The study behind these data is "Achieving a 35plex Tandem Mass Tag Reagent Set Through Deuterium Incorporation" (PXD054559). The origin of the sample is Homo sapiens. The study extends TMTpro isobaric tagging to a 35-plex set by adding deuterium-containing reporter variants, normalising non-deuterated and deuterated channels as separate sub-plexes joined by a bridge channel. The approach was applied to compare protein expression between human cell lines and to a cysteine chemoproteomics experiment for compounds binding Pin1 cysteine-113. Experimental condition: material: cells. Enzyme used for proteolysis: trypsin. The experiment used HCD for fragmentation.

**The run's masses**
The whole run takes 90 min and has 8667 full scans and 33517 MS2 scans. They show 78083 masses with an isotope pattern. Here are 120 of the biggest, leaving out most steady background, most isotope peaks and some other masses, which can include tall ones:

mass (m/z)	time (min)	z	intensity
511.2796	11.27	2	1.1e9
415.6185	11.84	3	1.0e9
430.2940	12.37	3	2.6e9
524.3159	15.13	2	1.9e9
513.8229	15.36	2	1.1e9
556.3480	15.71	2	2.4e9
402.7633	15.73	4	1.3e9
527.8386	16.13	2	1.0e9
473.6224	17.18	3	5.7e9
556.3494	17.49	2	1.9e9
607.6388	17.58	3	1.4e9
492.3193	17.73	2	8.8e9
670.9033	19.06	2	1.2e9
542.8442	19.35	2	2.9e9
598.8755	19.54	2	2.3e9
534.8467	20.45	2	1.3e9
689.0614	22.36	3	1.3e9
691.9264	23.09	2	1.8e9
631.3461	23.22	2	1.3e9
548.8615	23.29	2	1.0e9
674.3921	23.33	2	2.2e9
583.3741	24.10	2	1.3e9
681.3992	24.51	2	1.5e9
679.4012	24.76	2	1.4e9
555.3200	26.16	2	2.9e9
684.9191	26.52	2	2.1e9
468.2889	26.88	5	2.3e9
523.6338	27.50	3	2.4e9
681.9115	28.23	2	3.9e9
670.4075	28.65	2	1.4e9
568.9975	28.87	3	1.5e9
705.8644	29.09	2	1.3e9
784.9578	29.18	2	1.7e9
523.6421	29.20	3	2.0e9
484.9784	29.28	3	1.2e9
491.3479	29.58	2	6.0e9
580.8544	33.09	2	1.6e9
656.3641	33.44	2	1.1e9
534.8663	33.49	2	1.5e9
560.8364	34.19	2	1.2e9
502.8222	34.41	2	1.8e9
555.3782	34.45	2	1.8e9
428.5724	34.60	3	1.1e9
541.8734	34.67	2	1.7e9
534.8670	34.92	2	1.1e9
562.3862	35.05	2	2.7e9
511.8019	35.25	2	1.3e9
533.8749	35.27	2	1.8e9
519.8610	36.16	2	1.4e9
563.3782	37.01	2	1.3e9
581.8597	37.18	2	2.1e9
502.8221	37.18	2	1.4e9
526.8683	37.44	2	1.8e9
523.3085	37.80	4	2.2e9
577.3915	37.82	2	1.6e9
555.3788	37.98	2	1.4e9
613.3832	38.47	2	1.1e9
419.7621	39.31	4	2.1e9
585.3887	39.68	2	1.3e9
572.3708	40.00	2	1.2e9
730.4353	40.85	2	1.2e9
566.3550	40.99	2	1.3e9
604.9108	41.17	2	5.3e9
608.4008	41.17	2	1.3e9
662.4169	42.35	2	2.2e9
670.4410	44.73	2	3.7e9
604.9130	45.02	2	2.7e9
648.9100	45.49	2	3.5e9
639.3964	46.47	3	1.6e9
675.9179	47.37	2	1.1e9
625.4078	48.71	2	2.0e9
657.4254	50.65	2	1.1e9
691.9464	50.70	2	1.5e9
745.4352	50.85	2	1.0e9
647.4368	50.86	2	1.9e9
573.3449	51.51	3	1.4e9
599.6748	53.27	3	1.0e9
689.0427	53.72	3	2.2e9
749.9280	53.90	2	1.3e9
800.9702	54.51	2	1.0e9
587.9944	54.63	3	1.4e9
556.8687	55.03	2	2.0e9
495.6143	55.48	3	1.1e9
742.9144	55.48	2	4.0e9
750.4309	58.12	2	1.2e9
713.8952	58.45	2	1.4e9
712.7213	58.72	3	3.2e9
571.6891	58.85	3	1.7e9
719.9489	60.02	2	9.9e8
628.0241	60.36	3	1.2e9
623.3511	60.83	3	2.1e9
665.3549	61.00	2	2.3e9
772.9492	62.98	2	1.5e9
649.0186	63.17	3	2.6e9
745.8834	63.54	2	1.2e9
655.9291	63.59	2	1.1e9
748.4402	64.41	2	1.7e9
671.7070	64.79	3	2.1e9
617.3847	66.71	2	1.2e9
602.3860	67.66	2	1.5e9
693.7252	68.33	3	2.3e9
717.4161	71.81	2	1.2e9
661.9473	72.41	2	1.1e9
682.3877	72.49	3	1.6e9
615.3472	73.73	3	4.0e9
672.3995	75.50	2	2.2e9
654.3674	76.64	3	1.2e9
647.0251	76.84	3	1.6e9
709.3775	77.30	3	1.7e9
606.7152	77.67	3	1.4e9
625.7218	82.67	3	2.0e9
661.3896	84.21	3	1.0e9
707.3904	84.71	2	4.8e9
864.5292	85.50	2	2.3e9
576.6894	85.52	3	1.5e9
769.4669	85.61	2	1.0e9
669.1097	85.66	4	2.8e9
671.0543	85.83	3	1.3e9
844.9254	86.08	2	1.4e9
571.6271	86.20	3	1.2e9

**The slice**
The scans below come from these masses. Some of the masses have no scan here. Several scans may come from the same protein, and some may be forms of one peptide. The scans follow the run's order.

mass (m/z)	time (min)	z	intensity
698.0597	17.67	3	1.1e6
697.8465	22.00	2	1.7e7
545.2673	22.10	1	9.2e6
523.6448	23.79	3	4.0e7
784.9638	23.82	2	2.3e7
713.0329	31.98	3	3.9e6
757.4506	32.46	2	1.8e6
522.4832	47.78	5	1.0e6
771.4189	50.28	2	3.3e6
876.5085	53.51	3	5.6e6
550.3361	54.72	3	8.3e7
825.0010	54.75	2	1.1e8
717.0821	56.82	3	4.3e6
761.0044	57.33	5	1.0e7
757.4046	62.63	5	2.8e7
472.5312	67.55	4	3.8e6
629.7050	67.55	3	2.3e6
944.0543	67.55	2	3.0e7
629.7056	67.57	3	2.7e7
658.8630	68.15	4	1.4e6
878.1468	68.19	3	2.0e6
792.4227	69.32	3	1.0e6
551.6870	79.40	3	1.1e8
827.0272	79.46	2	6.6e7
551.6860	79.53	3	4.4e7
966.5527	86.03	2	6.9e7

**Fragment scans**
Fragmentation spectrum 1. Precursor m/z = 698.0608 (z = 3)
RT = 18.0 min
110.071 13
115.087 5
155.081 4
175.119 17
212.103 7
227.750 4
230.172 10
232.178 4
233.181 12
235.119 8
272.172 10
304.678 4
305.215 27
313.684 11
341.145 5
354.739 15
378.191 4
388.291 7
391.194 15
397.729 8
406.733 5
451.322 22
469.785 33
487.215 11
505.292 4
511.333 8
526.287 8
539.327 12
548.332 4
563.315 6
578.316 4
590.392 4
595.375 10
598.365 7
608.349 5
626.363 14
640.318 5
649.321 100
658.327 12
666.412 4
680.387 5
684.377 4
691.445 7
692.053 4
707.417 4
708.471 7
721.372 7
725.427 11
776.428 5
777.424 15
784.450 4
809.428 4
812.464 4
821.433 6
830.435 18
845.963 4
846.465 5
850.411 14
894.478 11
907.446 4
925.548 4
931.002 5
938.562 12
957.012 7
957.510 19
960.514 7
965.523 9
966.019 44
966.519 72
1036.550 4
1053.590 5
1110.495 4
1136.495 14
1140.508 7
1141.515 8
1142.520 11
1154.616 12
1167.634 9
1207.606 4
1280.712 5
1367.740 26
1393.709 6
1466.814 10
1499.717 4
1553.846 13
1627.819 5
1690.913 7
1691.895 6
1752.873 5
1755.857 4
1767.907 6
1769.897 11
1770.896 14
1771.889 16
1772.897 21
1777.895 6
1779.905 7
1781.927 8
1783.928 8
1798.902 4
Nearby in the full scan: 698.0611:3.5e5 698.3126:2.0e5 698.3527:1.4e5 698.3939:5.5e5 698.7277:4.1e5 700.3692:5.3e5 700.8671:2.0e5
What it could be:
* (tmtpro)-PHSVSLNDTETRK(tmtpro) - near certain
Protein: Vesicle-associated membrane protein-associated protein A (VAPA, Q9P0L0)
Fragment ions:
451.32: y1
708.47: y3
354.74: y3^2+
938.56: y5
469.79: y5^2+
1053.59: y6
1167.63: y7
1280.71: y8
1367.74: y9
684.38: y9^2+
1466.81: y10
1553.85: y11
777.42: y11^2+
1690.91: y12
845.96: y12^2+
539.33: b2
626.36: b3
313.68: b3^2+
725.43: b4
812.46: b5
406.73: b5^2+
925.55: b6
1154.62: b8
821.43: b12^2+
590.39: y2-17
691.45: y3-17
1036.55: y6-17
608.35: b3-18
304.68: b3-18^2+
707.42: b4-18
397.73: b5-18^2+
511.33: a2
598.37: a3
692.05: precursor-18^3+
110.07: imm H
305.22: tag ion
846.47: y12^2+ M+1

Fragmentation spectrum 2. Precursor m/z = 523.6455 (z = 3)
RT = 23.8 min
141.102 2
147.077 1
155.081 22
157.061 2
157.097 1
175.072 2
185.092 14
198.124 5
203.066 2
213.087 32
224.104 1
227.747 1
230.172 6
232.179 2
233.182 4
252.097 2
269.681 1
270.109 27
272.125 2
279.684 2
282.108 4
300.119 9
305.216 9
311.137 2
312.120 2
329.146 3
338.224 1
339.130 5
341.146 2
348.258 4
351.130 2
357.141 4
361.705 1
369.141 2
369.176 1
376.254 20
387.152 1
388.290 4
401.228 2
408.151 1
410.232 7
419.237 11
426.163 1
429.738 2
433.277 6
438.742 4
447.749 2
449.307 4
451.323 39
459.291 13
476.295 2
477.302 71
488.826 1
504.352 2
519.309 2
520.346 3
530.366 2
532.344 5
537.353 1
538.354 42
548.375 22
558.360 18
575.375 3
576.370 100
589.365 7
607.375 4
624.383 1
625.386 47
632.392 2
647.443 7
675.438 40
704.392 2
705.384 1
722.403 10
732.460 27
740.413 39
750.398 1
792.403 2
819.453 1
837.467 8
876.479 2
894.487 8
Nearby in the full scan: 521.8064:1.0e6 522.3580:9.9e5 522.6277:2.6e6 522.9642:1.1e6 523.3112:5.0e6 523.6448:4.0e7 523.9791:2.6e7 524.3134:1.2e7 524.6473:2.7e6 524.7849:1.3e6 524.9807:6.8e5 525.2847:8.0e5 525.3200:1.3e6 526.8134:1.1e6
What it could be:
* (tmtpro)-ATVVGPDSSK(tmtpro) - near certain
Protein: Protein RRP5 homolog (PDCD11, Q14690)
Fragment ions:
451.32: y1
538.35: y2
269.68: y2^2+
625.39: y3
740.41: y4
837.47: y5
419.24: y5^2+
894.49: y6
447.75: y6^2+
376.25: b1
477.30: b2
576.37: b3
675.44: b4
732.46: b5
520.35: y2-18
607.38: y3-18
722.40: y4-18
361.71: y4-18^2+
819.45: y5-18
410.23: y5-18^2+
876.48: y6-18
438.74: y6-18^2+
459.29: b2-18
558.36: b3-18
348.26: a1
449.31: a2
548.38: a3
647.44: a4
147.08: internal-SS-28
155.08: internal-GP
157.06: internal-SS-18
157.10: internal-VG
175.07: internal-SS
185.09: internal-PD-28
203.07: internal-DS
213.09: internal-PD
270.11: internal-GPD
282.11: internal-PDS-18
300.12: internal-PDS
357.14: internal-GPDS
369.18: internal-VGPD
387.15: internal-PDSS
305.22: tag ion

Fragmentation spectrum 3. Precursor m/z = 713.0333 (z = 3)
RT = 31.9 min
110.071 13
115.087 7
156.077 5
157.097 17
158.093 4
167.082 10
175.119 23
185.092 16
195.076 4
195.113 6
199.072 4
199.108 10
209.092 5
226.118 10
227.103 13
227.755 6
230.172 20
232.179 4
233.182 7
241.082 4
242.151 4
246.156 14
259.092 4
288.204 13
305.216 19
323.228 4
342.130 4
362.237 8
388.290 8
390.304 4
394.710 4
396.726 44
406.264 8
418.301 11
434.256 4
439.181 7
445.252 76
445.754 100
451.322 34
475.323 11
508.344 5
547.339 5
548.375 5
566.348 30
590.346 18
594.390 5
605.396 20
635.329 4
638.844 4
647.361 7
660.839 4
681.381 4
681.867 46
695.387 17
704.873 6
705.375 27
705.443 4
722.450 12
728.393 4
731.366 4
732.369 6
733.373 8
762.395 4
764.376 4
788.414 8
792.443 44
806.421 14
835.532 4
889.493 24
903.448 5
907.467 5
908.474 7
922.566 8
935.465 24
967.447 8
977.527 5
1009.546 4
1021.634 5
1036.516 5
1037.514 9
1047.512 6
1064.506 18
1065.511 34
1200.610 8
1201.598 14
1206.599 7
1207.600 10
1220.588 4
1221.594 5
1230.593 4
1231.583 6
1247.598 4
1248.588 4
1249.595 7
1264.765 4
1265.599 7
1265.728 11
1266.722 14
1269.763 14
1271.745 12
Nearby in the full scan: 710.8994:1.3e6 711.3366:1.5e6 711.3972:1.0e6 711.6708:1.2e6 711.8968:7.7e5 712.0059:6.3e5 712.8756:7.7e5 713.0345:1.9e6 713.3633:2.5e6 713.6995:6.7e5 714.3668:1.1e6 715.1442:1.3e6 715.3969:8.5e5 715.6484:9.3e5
What it could be:
* (tmtpro)-GLDDTEEPSPPEDK(tmtpro) - near certain
Protein: Serine/threonine-protein kinase D3 (PRKD3, O94806)
Fragment ions:
451.32: y1
566.35: y2
695.39: y3
792.44: y4
396.73: y4^2+
889.49: y5
445.25: y5^2+
362.24: b1
475.32: b2
590.35: b3
705.38: b4
806.42: b5
935.47: b6
1064.51: b7
1248.59: b9
788.41: b5-18
1230.59: b9-18
907.47: a6
1036.52: a7
342.13: internal-PED
439.18: internal-PPED
305.22: tag ion

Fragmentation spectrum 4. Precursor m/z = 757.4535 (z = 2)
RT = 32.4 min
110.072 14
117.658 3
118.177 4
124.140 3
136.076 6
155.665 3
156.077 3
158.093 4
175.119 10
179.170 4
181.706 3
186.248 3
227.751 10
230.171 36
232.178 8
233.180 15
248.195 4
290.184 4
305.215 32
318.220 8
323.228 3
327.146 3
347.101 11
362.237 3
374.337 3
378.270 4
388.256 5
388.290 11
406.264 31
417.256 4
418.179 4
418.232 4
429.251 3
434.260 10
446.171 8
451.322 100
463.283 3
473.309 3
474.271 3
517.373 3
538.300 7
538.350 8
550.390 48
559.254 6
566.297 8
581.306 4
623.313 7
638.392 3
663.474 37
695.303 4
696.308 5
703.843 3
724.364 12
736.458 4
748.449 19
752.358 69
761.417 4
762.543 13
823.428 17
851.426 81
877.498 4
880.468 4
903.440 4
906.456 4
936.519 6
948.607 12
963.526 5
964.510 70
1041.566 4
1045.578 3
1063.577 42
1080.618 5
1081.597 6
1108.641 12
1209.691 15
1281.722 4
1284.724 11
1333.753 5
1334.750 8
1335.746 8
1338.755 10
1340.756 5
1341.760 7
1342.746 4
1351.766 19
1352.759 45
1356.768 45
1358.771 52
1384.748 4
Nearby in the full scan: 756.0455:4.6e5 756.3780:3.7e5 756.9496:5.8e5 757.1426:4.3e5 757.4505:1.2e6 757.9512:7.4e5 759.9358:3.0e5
What it could be:
* (tmtpro)-TC(cam)GEVIVK(tmtpro) - near certain
Protein: Zinc finger protein 281 (ZNF281, Q9Y2X9)
Fragment ions:
451.32: y1
550.39: y2
663.47: y3
762.54: y4
948.61: y6
1108.64: y7
406.26: b1
566.30: b2
623.31: b3
752.36: b4
851.43: b5
964.51: b6
1063.58: b7
1045.58: b7-18
378.27: a1
538.30: a2
724.36: a4
823.43: a5
936.52: a6
748.45: precursor-18^2+
347.10: internal-C(cam)GE
446.17: internal-C(cam)GEV
305.22: tag ion

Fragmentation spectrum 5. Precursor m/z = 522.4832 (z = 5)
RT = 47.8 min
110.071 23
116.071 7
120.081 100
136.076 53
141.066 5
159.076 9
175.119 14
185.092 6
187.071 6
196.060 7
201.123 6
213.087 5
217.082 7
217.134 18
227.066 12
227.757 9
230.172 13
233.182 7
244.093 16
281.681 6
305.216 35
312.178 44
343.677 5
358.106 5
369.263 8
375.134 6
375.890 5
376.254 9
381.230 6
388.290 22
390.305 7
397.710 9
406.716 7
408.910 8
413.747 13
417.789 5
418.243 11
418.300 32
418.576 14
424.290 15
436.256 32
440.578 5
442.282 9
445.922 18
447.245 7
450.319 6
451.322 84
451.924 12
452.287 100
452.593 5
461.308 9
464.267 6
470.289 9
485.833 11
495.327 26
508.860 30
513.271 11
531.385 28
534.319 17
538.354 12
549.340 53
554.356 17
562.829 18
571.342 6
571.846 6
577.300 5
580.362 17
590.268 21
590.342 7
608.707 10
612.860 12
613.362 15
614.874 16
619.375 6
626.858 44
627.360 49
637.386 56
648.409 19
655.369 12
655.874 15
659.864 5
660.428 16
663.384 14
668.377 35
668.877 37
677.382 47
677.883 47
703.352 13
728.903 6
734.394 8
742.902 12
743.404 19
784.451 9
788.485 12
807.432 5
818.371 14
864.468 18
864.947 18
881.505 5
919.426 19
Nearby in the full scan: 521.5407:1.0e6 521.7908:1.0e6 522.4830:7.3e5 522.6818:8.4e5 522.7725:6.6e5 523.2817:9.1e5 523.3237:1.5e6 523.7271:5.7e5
What it could be:
* (tmtpro)-DRLHLQGQTMQDPFGEK(tmtpro) - near certain
Protein: Ubiquitin-conjugating enzyme E2 Z (UBE2Z, Q9H832)
Fragment ions:
451.32: y1
580.36: y2
637.39: y3
784.45: y4
881.51: y5
413.75: b4^2+
470.29: b5^2+
534.32: b6^2+
562.83: b7^2+
626.86: b8^2+
418.24: b8^3+
677.38: b9^2+
451.92: b9^3+
742.90: b10^2+
281.68: y2-18^2+
619.38: y3-18
668.38: b9-18^2+
734.39: b10-17^2+
375.13: internal-MQD
110.07: imm H
120.08: imm F
305.22: tag ion
418.58: b8^3+ M+1
627.36: b8^2+ M+1
668.88: b9-18^2+ M+1
677.88: b9^2+ M+1
743.40: b10^2+ M+1

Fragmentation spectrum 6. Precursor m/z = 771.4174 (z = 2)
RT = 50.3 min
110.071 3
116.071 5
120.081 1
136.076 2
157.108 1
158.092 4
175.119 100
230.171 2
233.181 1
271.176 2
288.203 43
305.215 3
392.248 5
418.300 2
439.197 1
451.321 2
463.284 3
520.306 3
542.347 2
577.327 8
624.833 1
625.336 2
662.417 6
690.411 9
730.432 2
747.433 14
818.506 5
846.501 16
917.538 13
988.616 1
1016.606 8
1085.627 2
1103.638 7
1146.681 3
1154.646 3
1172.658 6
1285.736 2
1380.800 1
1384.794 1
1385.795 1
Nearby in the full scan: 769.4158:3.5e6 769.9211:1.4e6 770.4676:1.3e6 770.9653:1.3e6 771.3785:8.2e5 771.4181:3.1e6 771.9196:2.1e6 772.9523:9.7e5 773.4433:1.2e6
What it could be:
* (tmtpro)-SAGGIGVAVSC(triox)IR - very likely
Protein: Ribonucleoside-diphosphate reductase large subunit (RRM1, P23921)
Fragment ions:
175.12: y1
288.20: y2
439.20: y3
392.25: b1
463.28: b2
520.31: b3
577.33: b4
690.41: b5
747.43: b6
846.50: b7
917.54: b8
1016.61: b9
1103.64: b10
157.11: y1-18
158.09: y1-17
271.18: y2-17
1085.63: b10-18
662.42: a5
818.51: a7
988.62: a9
305.22: tag ion

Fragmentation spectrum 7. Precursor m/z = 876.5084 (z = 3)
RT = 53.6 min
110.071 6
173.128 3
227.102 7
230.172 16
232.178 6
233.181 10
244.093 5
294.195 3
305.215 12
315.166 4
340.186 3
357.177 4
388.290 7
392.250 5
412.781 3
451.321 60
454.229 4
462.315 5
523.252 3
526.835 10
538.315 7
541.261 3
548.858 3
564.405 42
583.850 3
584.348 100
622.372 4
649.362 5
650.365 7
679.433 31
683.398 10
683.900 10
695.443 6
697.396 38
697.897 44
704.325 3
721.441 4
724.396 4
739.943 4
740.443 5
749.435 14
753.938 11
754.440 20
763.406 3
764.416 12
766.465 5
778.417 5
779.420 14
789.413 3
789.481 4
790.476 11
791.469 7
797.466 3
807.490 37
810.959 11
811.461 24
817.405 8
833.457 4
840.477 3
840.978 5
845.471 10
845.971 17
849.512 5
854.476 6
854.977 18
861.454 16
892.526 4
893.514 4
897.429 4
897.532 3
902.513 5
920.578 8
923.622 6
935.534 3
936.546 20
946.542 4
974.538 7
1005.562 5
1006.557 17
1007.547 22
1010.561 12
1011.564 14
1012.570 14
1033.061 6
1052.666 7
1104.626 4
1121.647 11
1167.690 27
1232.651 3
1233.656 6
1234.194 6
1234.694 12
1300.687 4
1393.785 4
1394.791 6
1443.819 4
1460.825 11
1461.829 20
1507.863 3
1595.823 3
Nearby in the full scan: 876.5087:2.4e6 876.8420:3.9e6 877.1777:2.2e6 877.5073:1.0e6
What it could be:
* (tmtpro)-SK(tmtpro)VEDPEINSIQDIK(tmtpro) - near certain
Protein: Protein RRP5 homolog (PDCD11, Q14690)
Fragment ions:
451.32: y1
564.41: y2
679.43: y3
807.49: y4
920.58: y5
1121.65: y7
1460.83: y10
392.25: b1
412.78: b2^2+
923.62: b3
462.32: b3^2+
1052.67: b4
526.84: b4^2+
1167.69: b5
584.35: b5^2+
1393.79: b7
697.40: b7^2+
753.94: b8^2+
810.96: b9^2+
854.48: b10^2+
789.48: y4-18
1104.63: y7-17
845.47: b10-18^2+
902.51: b11-17^2+
227.10: internal-PE
244.09: internal-QD
315.17: internal-INS
340.19: internal-PEI
357.18: internal-EIN
454.23: internal-PEIN
541.26: internal-PEINS
305.22: tag ion
697.90: b7^2+ M+1
754.44: b8^2+ M+1
845.97: b10-18^2+ M+1
1394.79: b7 M+1

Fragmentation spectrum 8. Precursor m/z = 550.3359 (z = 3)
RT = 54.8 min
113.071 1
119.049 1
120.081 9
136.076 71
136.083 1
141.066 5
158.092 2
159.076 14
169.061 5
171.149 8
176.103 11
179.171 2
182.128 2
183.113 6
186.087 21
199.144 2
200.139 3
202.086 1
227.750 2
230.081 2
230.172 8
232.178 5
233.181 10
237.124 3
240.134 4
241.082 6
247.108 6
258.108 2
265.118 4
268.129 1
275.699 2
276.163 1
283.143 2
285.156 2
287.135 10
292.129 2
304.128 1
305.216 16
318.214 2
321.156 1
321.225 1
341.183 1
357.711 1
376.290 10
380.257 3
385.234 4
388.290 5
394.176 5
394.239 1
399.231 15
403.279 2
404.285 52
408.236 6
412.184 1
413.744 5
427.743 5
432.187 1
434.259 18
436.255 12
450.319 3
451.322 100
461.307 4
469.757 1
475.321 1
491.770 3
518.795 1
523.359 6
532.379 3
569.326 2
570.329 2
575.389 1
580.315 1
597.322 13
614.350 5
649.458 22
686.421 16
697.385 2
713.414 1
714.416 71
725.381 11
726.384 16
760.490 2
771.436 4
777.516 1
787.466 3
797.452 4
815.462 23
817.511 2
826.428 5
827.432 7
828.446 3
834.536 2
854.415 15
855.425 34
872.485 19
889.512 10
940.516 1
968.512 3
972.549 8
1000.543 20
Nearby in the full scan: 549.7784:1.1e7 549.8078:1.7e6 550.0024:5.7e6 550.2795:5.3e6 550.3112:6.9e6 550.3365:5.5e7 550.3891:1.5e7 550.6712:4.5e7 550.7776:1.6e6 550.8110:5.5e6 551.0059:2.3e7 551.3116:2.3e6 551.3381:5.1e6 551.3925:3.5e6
What it could be:
* (tmtpro)-VFYTGQVVK(tmtpro) - near certain
Protein: Protein RRP5 homolog (PDCD11, Q14690)
Fragment ions:
451.32: y1
275.70: y2^2+
649.46: y3
777.52: y4
834.54: y5
404.29: b1
714.42: b3
815.46: b4
872.49: b5
1000.54: b6
532.38: y2-18
760.49: y4-17
817.51: y5-17
797.45: b4-18
376.29: a1
523.36: a2
686.42: a3
787.47: a4
972.55: a6
141.07: internal-TG-18
158.09: internal-GQ-28
159.08: internal-TG
171.15: internal-VV-28
186.09: internal-GQ
199.14: internal-VV
237.12: internal-YT-28
247.11: internal-YT-18
265.12: internal-YT
285.16: internal-GQV
287.14: internal-TGQ
394.18: internal-FYT-18
412.18: internal-FYT
120.08: imm F
136.08: imm Y
305.22: tag ion

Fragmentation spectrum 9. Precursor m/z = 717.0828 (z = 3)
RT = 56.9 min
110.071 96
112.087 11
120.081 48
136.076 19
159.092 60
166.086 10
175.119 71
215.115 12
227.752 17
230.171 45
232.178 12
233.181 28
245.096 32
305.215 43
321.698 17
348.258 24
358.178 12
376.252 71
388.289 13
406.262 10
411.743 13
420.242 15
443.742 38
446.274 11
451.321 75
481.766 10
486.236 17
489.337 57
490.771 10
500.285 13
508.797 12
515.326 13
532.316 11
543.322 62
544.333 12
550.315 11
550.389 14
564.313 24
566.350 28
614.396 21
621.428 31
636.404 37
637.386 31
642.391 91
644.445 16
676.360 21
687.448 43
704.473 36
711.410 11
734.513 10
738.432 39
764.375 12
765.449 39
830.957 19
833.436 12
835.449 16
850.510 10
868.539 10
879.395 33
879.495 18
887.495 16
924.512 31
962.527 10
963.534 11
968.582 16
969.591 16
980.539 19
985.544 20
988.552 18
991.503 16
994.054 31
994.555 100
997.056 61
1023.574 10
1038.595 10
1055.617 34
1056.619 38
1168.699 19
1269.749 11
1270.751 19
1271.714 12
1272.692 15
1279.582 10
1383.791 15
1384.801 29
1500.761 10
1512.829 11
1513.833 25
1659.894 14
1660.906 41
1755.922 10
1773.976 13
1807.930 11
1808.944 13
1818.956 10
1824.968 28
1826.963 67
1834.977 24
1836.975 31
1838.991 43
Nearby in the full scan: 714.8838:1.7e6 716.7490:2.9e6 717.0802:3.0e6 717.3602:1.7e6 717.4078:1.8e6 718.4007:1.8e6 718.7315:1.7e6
What it could be:
* (tmtpro)-AIFENTLSTYPK(tmtpro)R isolated at M+1 - near certain
Protein: Protein RRP5 homolog (PDCD11, Q14690)
Fragment ions:
175.12: y1
704.47: y3
968.58: y5
1055.62: y6
1168.70: y7
1269.75: y8
1383.79: y9
1512.83: y10
1659.89: y11
376.25: b1
489.34: b2
636.40: b3
765.45: b4
879.50: b5
980.54: b6
687.45: y3-17
850.51: y4-17
1038.60: y6-17
962.53: b6-18
348.26: a1
112.09: imm R-17
120.08: imm F
136.08: imm Y
305.22: tag ion
963.53: b6-18 M+1
969.59: y5 M+1
1056.62: y6 M+1
1270.75: y8 M+1
1384.80: y9 M+1
1513.83: y10 M+1
1660.91: y11 M+1

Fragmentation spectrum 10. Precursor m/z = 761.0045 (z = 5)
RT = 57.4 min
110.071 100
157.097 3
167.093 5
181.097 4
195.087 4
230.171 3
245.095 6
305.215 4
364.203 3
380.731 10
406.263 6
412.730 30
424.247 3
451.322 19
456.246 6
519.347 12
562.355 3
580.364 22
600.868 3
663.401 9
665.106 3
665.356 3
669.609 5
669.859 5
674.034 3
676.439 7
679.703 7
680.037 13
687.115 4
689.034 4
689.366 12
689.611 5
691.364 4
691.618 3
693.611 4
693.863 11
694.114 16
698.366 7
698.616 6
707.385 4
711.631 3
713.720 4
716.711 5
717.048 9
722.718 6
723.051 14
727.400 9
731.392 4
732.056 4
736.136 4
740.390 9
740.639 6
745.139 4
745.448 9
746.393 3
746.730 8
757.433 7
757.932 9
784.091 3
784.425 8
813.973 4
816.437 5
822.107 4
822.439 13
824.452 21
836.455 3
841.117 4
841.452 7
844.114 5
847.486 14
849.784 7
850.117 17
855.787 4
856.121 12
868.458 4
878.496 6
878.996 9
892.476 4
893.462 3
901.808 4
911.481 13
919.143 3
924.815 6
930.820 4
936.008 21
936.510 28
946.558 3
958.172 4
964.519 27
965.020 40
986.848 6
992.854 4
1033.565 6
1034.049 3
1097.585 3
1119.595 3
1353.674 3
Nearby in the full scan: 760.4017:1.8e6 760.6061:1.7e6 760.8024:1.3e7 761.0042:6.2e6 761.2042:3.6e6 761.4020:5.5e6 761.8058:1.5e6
What it could be:
* (tmtpro)-TIPELSVRPSELEDGHTALNTHSVSPM(ox)EK(tmtpro) isolated at M+2 - very likely
* (tmtpro)-TIPELSVRPSELEDGHTALN(deam)THSVSPM(ox)EK(tmtpro) isolated at M+1 - long shot
The extra dalton could be deamidation or an isotope peak.
Protein: Protein RRP5 homolog (PDCD11, Q14690)
Fragment ions (first sequence):
451.32: y1
580.36: y2
727.40: y3
364.20: y3^2+
824.45: y4
412.73: y4^2+
911.48: y5
456.25: y5^2+
1097.59: y7
406.26: b1
519.35: b2
745.45: b4
600.87: b8^2+
757.43: b11^2+
813.97: b12^2+
878.50: b13^2+
936.01: b14^2+
964.52: b15^2+
689.03: b16^3+
722.72: b17^3+
746.39: b18^3+
784.09: b19^3+
822.11: b20^3+
855.79: b21^3+
562.36: y2-18
663.40: y3-64
380.73: y4-64^2+
847.49: y5-64
424.25: y5-64^2+
946.56: y6-64
167.09: internal-GH-28
195.09: internal-GH
245.10: internal-PM(ox)
110.07: imm H
305.22: tag ion
689.37: b16^3+ M+1
723.05: b17^3+ M+1
746.73: b18^3+ M+1
757.93: b11^2+ M+1
784.43: b19^3+ M+1
822.44: b20^3+ M+1
856.12: b21^3+ M+1
879.00: b13^2+ M+1
936.51: b14^2+ M+1
965.02: b15^2+ M+1

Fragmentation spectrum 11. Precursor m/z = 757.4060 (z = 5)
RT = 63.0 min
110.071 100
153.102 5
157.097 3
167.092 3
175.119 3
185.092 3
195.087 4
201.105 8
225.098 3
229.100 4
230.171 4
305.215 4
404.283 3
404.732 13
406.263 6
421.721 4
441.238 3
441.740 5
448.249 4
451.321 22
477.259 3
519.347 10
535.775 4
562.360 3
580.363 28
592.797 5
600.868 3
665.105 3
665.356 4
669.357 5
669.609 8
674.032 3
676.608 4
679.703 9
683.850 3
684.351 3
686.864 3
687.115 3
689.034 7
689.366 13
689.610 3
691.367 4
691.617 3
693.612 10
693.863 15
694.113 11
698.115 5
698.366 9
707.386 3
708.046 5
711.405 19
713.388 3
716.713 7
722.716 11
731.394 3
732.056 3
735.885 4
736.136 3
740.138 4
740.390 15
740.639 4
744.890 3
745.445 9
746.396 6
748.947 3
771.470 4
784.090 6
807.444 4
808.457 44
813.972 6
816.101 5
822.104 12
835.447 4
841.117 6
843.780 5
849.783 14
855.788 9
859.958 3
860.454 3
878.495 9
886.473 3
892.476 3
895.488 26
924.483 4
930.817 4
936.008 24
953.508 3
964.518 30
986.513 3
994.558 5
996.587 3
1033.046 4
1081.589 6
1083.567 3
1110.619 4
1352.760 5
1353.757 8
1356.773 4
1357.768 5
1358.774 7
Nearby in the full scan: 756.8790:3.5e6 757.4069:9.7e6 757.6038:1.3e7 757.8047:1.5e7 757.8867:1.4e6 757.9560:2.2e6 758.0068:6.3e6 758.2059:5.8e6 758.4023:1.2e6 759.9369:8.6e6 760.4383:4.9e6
What it could be:
* (tmtpro)-TIPELSVRPSELEDGHTALNTHSVSPMEK(tmtpro) - near certain
Protein: Protein RRP5 homolog (PDCD11, Q14690)
Fragment ions:
451.32: y1
580.36: y2
711.41: y3
808.46: y4
404.73: y4^2+
895.49: y5
448.25: y5^2+
994.56: y6
1081.59: y7
859.96: y13^2+
406.26: b1
519.35: b2
745.45: b4
600.87: b8^2+
813.97: b12^2+
878.50: b13^2+
936.01: b14^2+
964.52: b15^2+
1033.05: b16^2+
689.03: b16^3+
1083.57: b17^2+
722.72: b17^3+
746.40: b18^3+
784.09: b19^3+
822.10: b20^3+
855.79: b21^3+
157.10: internal-PS-28
167.09: internal-GH-28
185.09: internal-PS
195.09: internal-GH
201.11: internal-PM-28
225.10: internal-HS
229.10: internal-PM
110.07: imm H
305.22: tag ion
689.37: b16^3+ M+1
860.45: y13^2+ M+1

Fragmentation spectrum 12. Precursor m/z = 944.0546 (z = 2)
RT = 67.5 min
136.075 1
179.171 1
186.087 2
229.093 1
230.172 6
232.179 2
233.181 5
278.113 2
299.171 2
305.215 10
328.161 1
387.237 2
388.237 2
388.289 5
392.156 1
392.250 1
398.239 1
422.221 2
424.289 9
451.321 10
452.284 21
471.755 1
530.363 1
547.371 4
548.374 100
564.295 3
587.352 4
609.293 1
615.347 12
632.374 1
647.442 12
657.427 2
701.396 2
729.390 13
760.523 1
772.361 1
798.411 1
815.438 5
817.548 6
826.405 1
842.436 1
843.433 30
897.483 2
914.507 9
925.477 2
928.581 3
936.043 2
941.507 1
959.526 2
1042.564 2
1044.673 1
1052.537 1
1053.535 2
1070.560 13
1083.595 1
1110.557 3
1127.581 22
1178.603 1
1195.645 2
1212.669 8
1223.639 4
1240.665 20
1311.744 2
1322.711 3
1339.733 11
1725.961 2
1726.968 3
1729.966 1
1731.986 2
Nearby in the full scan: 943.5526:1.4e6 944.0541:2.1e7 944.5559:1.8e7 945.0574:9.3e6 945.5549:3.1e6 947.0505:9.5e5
What it could be:
* (tmtpro)-FYNNVQGLVPK(tmtpro) - near certain
Protein: Protein RRP5 homolog (PDCD11, Q14690)
Fragment ions:
451.32: y1
548.37: y2
647.44: y3
760.52: y4
817.55: y5
1044.67: y7
452.28: b1
615.35: b2
729.39: b3
843.43: b4
1070.56: b6
1127.58: b7
1240.67: b8
1339.73: b9
530.36: y2-18
928.58: y6-17
826.41: b4-17
925.48: b5-17
1053.54: b6-17
1110.56: b7-17
1223.64: b8-17
1322.71: b9-17
424.29: a1
587.35: a2
701.40: a3
815.44: a4
1042.56: a6
1212.67: a8
1311.74: a9
186.09: internal-QG
229.09: internal-NN
278.11: internal-YN
299.17: internal-QGL
328.16: internal-NNV
392.16: internal-YNN
398.24: internal-VQGL
136.08: imm Y
305.22: tag ion

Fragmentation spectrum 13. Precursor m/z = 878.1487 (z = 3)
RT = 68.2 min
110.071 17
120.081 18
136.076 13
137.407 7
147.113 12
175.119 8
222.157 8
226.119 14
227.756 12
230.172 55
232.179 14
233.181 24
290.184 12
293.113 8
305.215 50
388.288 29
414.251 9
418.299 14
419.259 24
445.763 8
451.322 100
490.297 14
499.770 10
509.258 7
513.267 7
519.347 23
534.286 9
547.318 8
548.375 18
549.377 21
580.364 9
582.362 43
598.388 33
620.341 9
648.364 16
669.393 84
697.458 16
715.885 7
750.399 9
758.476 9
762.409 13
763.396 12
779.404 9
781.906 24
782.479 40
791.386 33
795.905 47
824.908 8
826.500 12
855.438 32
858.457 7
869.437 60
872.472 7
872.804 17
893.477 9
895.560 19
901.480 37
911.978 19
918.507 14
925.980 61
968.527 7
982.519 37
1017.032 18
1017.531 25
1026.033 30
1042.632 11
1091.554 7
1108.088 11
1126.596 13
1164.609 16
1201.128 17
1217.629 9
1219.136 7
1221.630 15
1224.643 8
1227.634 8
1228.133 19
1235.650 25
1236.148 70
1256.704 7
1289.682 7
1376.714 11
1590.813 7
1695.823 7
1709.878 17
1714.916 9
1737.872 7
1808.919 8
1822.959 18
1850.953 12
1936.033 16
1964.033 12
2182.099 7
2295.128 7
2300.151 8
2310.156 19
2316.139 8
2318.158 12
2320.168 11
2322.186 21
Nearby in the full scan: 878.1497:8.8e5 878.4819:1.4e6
What it could be:
* (tmtpro)-NAGTNRPQLSSC(cam)FLLSMK(tmtpro) - near certain
Protein: Ribonucleoside-diphosphate reductase large subunit (RRM1, P23921)
Fragment ions:
451.32: y1
582.36: y2
669.39: y3
782.48: y4
895.56: y5
1042.63: y6
1289.68: y8
1376.71: y9
1714.92: y12
419.26: b1
490.30: b2
547.32: b3
648.36: b4
762.41: b5
918.51: b6
1256.70: b9
715.89: b11^2+
1590.81: b12
795.91: b12^2+
1737.87: b13
869.44: b13^2+
1850.95: b14
925.98: b14^2+
1964.03: b15
982.52: b15^2+
1026.03: b16^2+
2182.10: b17
1091.55: b17^2+
901.48: b6-17
499.77: b7-17^2+
1126.60: b8-17
620.34: b9-17^2+
1017.03: b16-18^2+
1017.53: b16-17^2+
1709.88: a13
1822.96: a14
1936.03: a15
872.47: precursor-17^3+
226.12: internal-PQ
513.27: internal-PQLSS
120.08: imm F
305.22: tag ion
872.80: precursor-17^3+ M+1

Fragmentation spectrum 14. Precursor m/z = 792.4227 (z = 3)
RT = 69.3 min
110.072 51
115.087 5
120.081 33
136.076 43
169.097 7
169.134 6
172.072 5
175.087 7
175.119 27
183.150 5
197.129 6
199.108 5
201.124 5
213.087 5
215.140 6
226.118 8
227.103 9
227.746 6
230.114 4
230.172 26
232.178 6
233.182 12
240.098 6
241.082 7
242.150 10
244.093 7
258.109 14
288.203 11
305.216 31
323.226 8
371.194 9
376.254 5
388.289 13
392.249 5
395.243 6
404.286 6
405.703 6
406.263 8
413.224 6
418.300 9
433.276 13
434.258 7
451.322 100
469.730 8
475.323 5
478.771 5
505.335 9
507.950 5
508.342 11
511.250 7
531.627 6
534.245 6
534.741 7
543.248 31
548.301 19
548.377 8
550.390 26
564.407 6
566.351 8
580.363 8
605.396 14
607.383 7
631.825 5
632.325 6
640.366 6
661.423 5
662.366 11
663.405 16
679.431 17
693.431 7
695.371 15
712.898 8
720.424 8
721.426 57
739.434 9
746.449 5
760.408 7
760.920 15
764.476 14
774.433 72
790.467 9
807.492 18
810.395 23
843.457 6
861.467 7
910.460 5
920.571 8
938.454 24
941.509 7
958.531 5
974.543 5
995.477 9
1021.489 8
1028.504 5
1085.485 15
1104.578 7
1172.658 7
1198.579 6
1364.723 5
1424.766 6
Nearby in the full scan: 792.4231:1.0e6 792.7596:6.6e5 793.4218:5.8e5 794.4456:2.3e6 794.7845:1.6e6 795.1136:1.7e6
What it could be:
* (tmtpro)-QDFDQM(ox)LQEIQEVK(tmtpro) - near certain
Protein: Proton-coupled zinc antiporter SLC30A9, mitochondrial (SLC30A9, Q6PML9)
Fragment ions:
451.32: y1
550.39: y2
679.43: y3
807.49: y4
920.57: y5
433.28: b1
548.30: b2
695.37: b3
810.40: b4
938.45: b5
1085.49: b6
1198.58: b7
661.42: y3-18
790.47: y4-17
395.24: y4-18^2+
774.43: y10-18^2+
1021.49: b6-64
910.46: a5
371.19: internal-LQE
120.08: imm F
305.22: tag ion

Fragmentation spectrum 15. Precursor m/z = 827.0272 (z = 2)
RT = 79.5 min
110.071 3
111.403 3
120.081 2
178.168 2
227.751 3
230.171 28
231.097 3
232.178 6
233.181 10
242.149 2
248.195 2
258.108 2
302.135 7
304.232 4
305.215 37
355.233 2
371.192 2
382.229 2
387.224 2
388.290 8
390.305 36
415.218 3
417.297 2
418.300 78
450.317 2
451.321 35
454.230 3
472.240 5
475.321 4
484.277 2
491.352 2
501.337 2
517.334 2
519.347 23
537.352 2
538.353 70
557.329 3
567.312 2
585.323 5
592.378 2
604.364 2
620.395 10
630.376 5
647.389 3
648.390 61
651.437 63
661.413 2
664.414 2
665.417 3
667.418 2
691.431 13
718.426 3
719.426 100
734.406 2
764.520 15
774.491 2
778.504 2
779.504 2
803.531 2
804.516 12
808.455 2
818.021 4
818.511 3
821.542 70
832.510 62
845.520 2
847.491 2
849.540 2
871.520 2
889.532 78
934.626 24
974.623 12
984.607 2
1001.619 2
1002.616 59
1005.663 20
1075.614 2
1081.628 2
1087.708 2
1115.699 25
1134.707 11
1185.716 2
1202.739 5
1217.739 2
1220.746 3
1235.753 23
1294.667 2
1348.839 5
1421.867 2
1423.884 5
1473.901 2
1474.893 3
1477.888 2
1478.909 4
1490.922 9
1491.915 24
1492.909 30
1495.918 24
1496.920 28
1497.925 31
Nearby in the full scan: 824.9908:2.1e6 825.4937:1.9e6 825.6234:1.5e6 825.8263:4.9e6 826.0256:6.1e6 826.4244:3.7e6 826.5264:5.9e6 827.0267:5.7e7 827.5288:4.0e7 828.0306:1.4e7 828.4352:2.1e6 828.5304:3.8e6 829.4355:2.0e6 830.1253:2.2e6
What it could be:
* (tmtpro)-ITEAIGIISK(tmtpro) - near certain
Protein: Condensin complex subunit 1 (NCAPD2, Q15021)
Fragment ions:
451.32: y1
538.35: y2
651.44: y3
764.52: y4
821.54: y5
934.63: y6
1005.66: y7
1134.71: y8
1235.75: y9
418.30: b1
519.35: b2
648.39: b3
719.43: b4
832.51: b5
889.53: b6
1002.62: b7
1115.70: b8
1202.74: b9
803.53: y5-18
804.52: y5-17
1217.74: y9-18
501.34: b2-18
630.38: b3-18
871.52: b6-18
984.61: b7-18
390.31: a1
491.35: a2
620.40: a3
691.43: a4
974.62: a7
1087.71: a8
818.02: precursor-18^2+
818.51: precursor-17^2+
231.10: internal-TE
242.15: internal-AIG
302.14: internal-TEA
355.23: internal-AIGI
371.19: internal-EAIG
415.22: internal-TEAI
305.22: tag ion

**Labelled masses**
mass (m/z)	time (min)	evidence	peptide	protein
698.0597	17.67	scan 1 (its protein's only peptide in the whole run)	(tmtpro)-PHSVSLNDTETRK(tmtpro)	VAPA (rests on one peptide)
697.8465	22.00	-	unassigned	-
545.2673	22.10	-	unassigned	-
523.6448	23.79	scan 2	(tmtpro)-ATVVGPDSSK(tmtpro)	PDCD11
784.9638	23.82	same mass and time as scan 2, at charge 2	(tmtpro)-ATVVGPDSSK(tmtpro)	PDCD11
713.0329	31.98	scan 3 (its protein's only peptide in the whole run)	(tmtpro)-GLDDTEEPSPPEDK(tmtpro)	PRKD3 (rests on one peptide)
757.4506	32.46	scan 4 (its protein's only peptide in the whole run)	(tmtpro)-TC(cam)GEVIVK(tmtpro)	ZNF281 (rests on one peptide)
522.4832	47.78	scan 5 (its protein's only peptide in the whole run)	(tmtpro)-DRLHLQGQTMQDPFGEK(tmtpro)	UBE2Z (rests on one peptide)
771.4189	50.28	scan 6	(tmtpro)-SAGGIGVAVSC(triox)IR	RRM1
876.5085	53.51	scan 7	(tmtpro)-SK(tmtpro)VEDPEINSIQDIK(tmtpro)	PDCD11
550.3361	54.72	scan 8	(tmtpro)-VFYTGQVVK(tmtpro)	PDCD11
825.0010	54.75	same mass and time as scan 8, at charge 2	(tmtpro)-VFYTGQVVK(tmtpro)	PDCD11
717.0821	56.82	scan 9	(tmtpro)-AIFENTLSTYPK(tmtpro)R isolated at M+1	PDCD11
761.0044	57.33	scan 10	(tmtpro)-TIPELSVRPSELEDGHTALNTHSVSPM(ox)EK(tmtpro) isolated at M+2	PDCD11
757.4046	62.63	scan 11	(tmtpro)-TIPELSVRPSELEDGHTALNTHSVSPMEK(tmtpro)	PDCD11
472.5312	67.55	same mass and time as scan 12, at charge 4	(tmtpro)-FYNNVQGLVPK(tmtpro)	PDCD11
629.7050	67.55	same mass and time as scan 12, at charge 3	(tmtpro)-FYNNVQGLVPK(tmtpro)	PDCD11
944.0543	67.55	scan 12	(tmtpro)-FYNNVQGLVPK(tmtpro)	PDCD11
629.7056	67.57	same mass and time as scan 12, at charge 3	(tmtpro)-FYNNVQGLVPK(tmtpro)	PDCD11
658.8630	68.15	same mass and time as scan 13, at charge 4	(tmtpro)-NAGTNRPQLSSC(cam)FLLSMK(tmtpro)	RRM1
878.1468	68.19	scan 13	(tmtpro)-NAGTNRPQLSSC(cam)FLLSMK(tmtpro)	RRM1
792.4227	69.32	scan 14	(tmtpro)-QDFDQM(ox)LQEIQEVK(tmtpro)	SLC30A9
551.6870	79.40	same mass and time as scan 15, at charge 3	(tmtpro)-ITEAIGIISK(tmtpro)	NCAPD2
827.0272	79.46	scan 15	(tmtpro)-ITEAIGIISK(tmtpro)	NCAPD2
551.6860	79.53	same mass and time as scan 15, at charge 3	(tmtpro)-ITEAIGIISK(tmtpro)	NCAPD2
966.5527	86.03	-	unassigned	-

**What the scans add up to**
- Scans 2, 7, 8, 9, 10, 11 and 12: 6 peptides of Protein RRP5 homolog (PDCD11, Q14690). These scans cover residues 561-571, 585-593, 1114-1142, 1205-1214, 1308-1322 and 1782-1794 of its 1871 residues.
- Scans 6 and 13: 2 peptides of Ribonucleoside-diphosphate reductase large subunit (RRM1, P23921). These scans cover residues 207-224 and 244-256 of its 792 residues.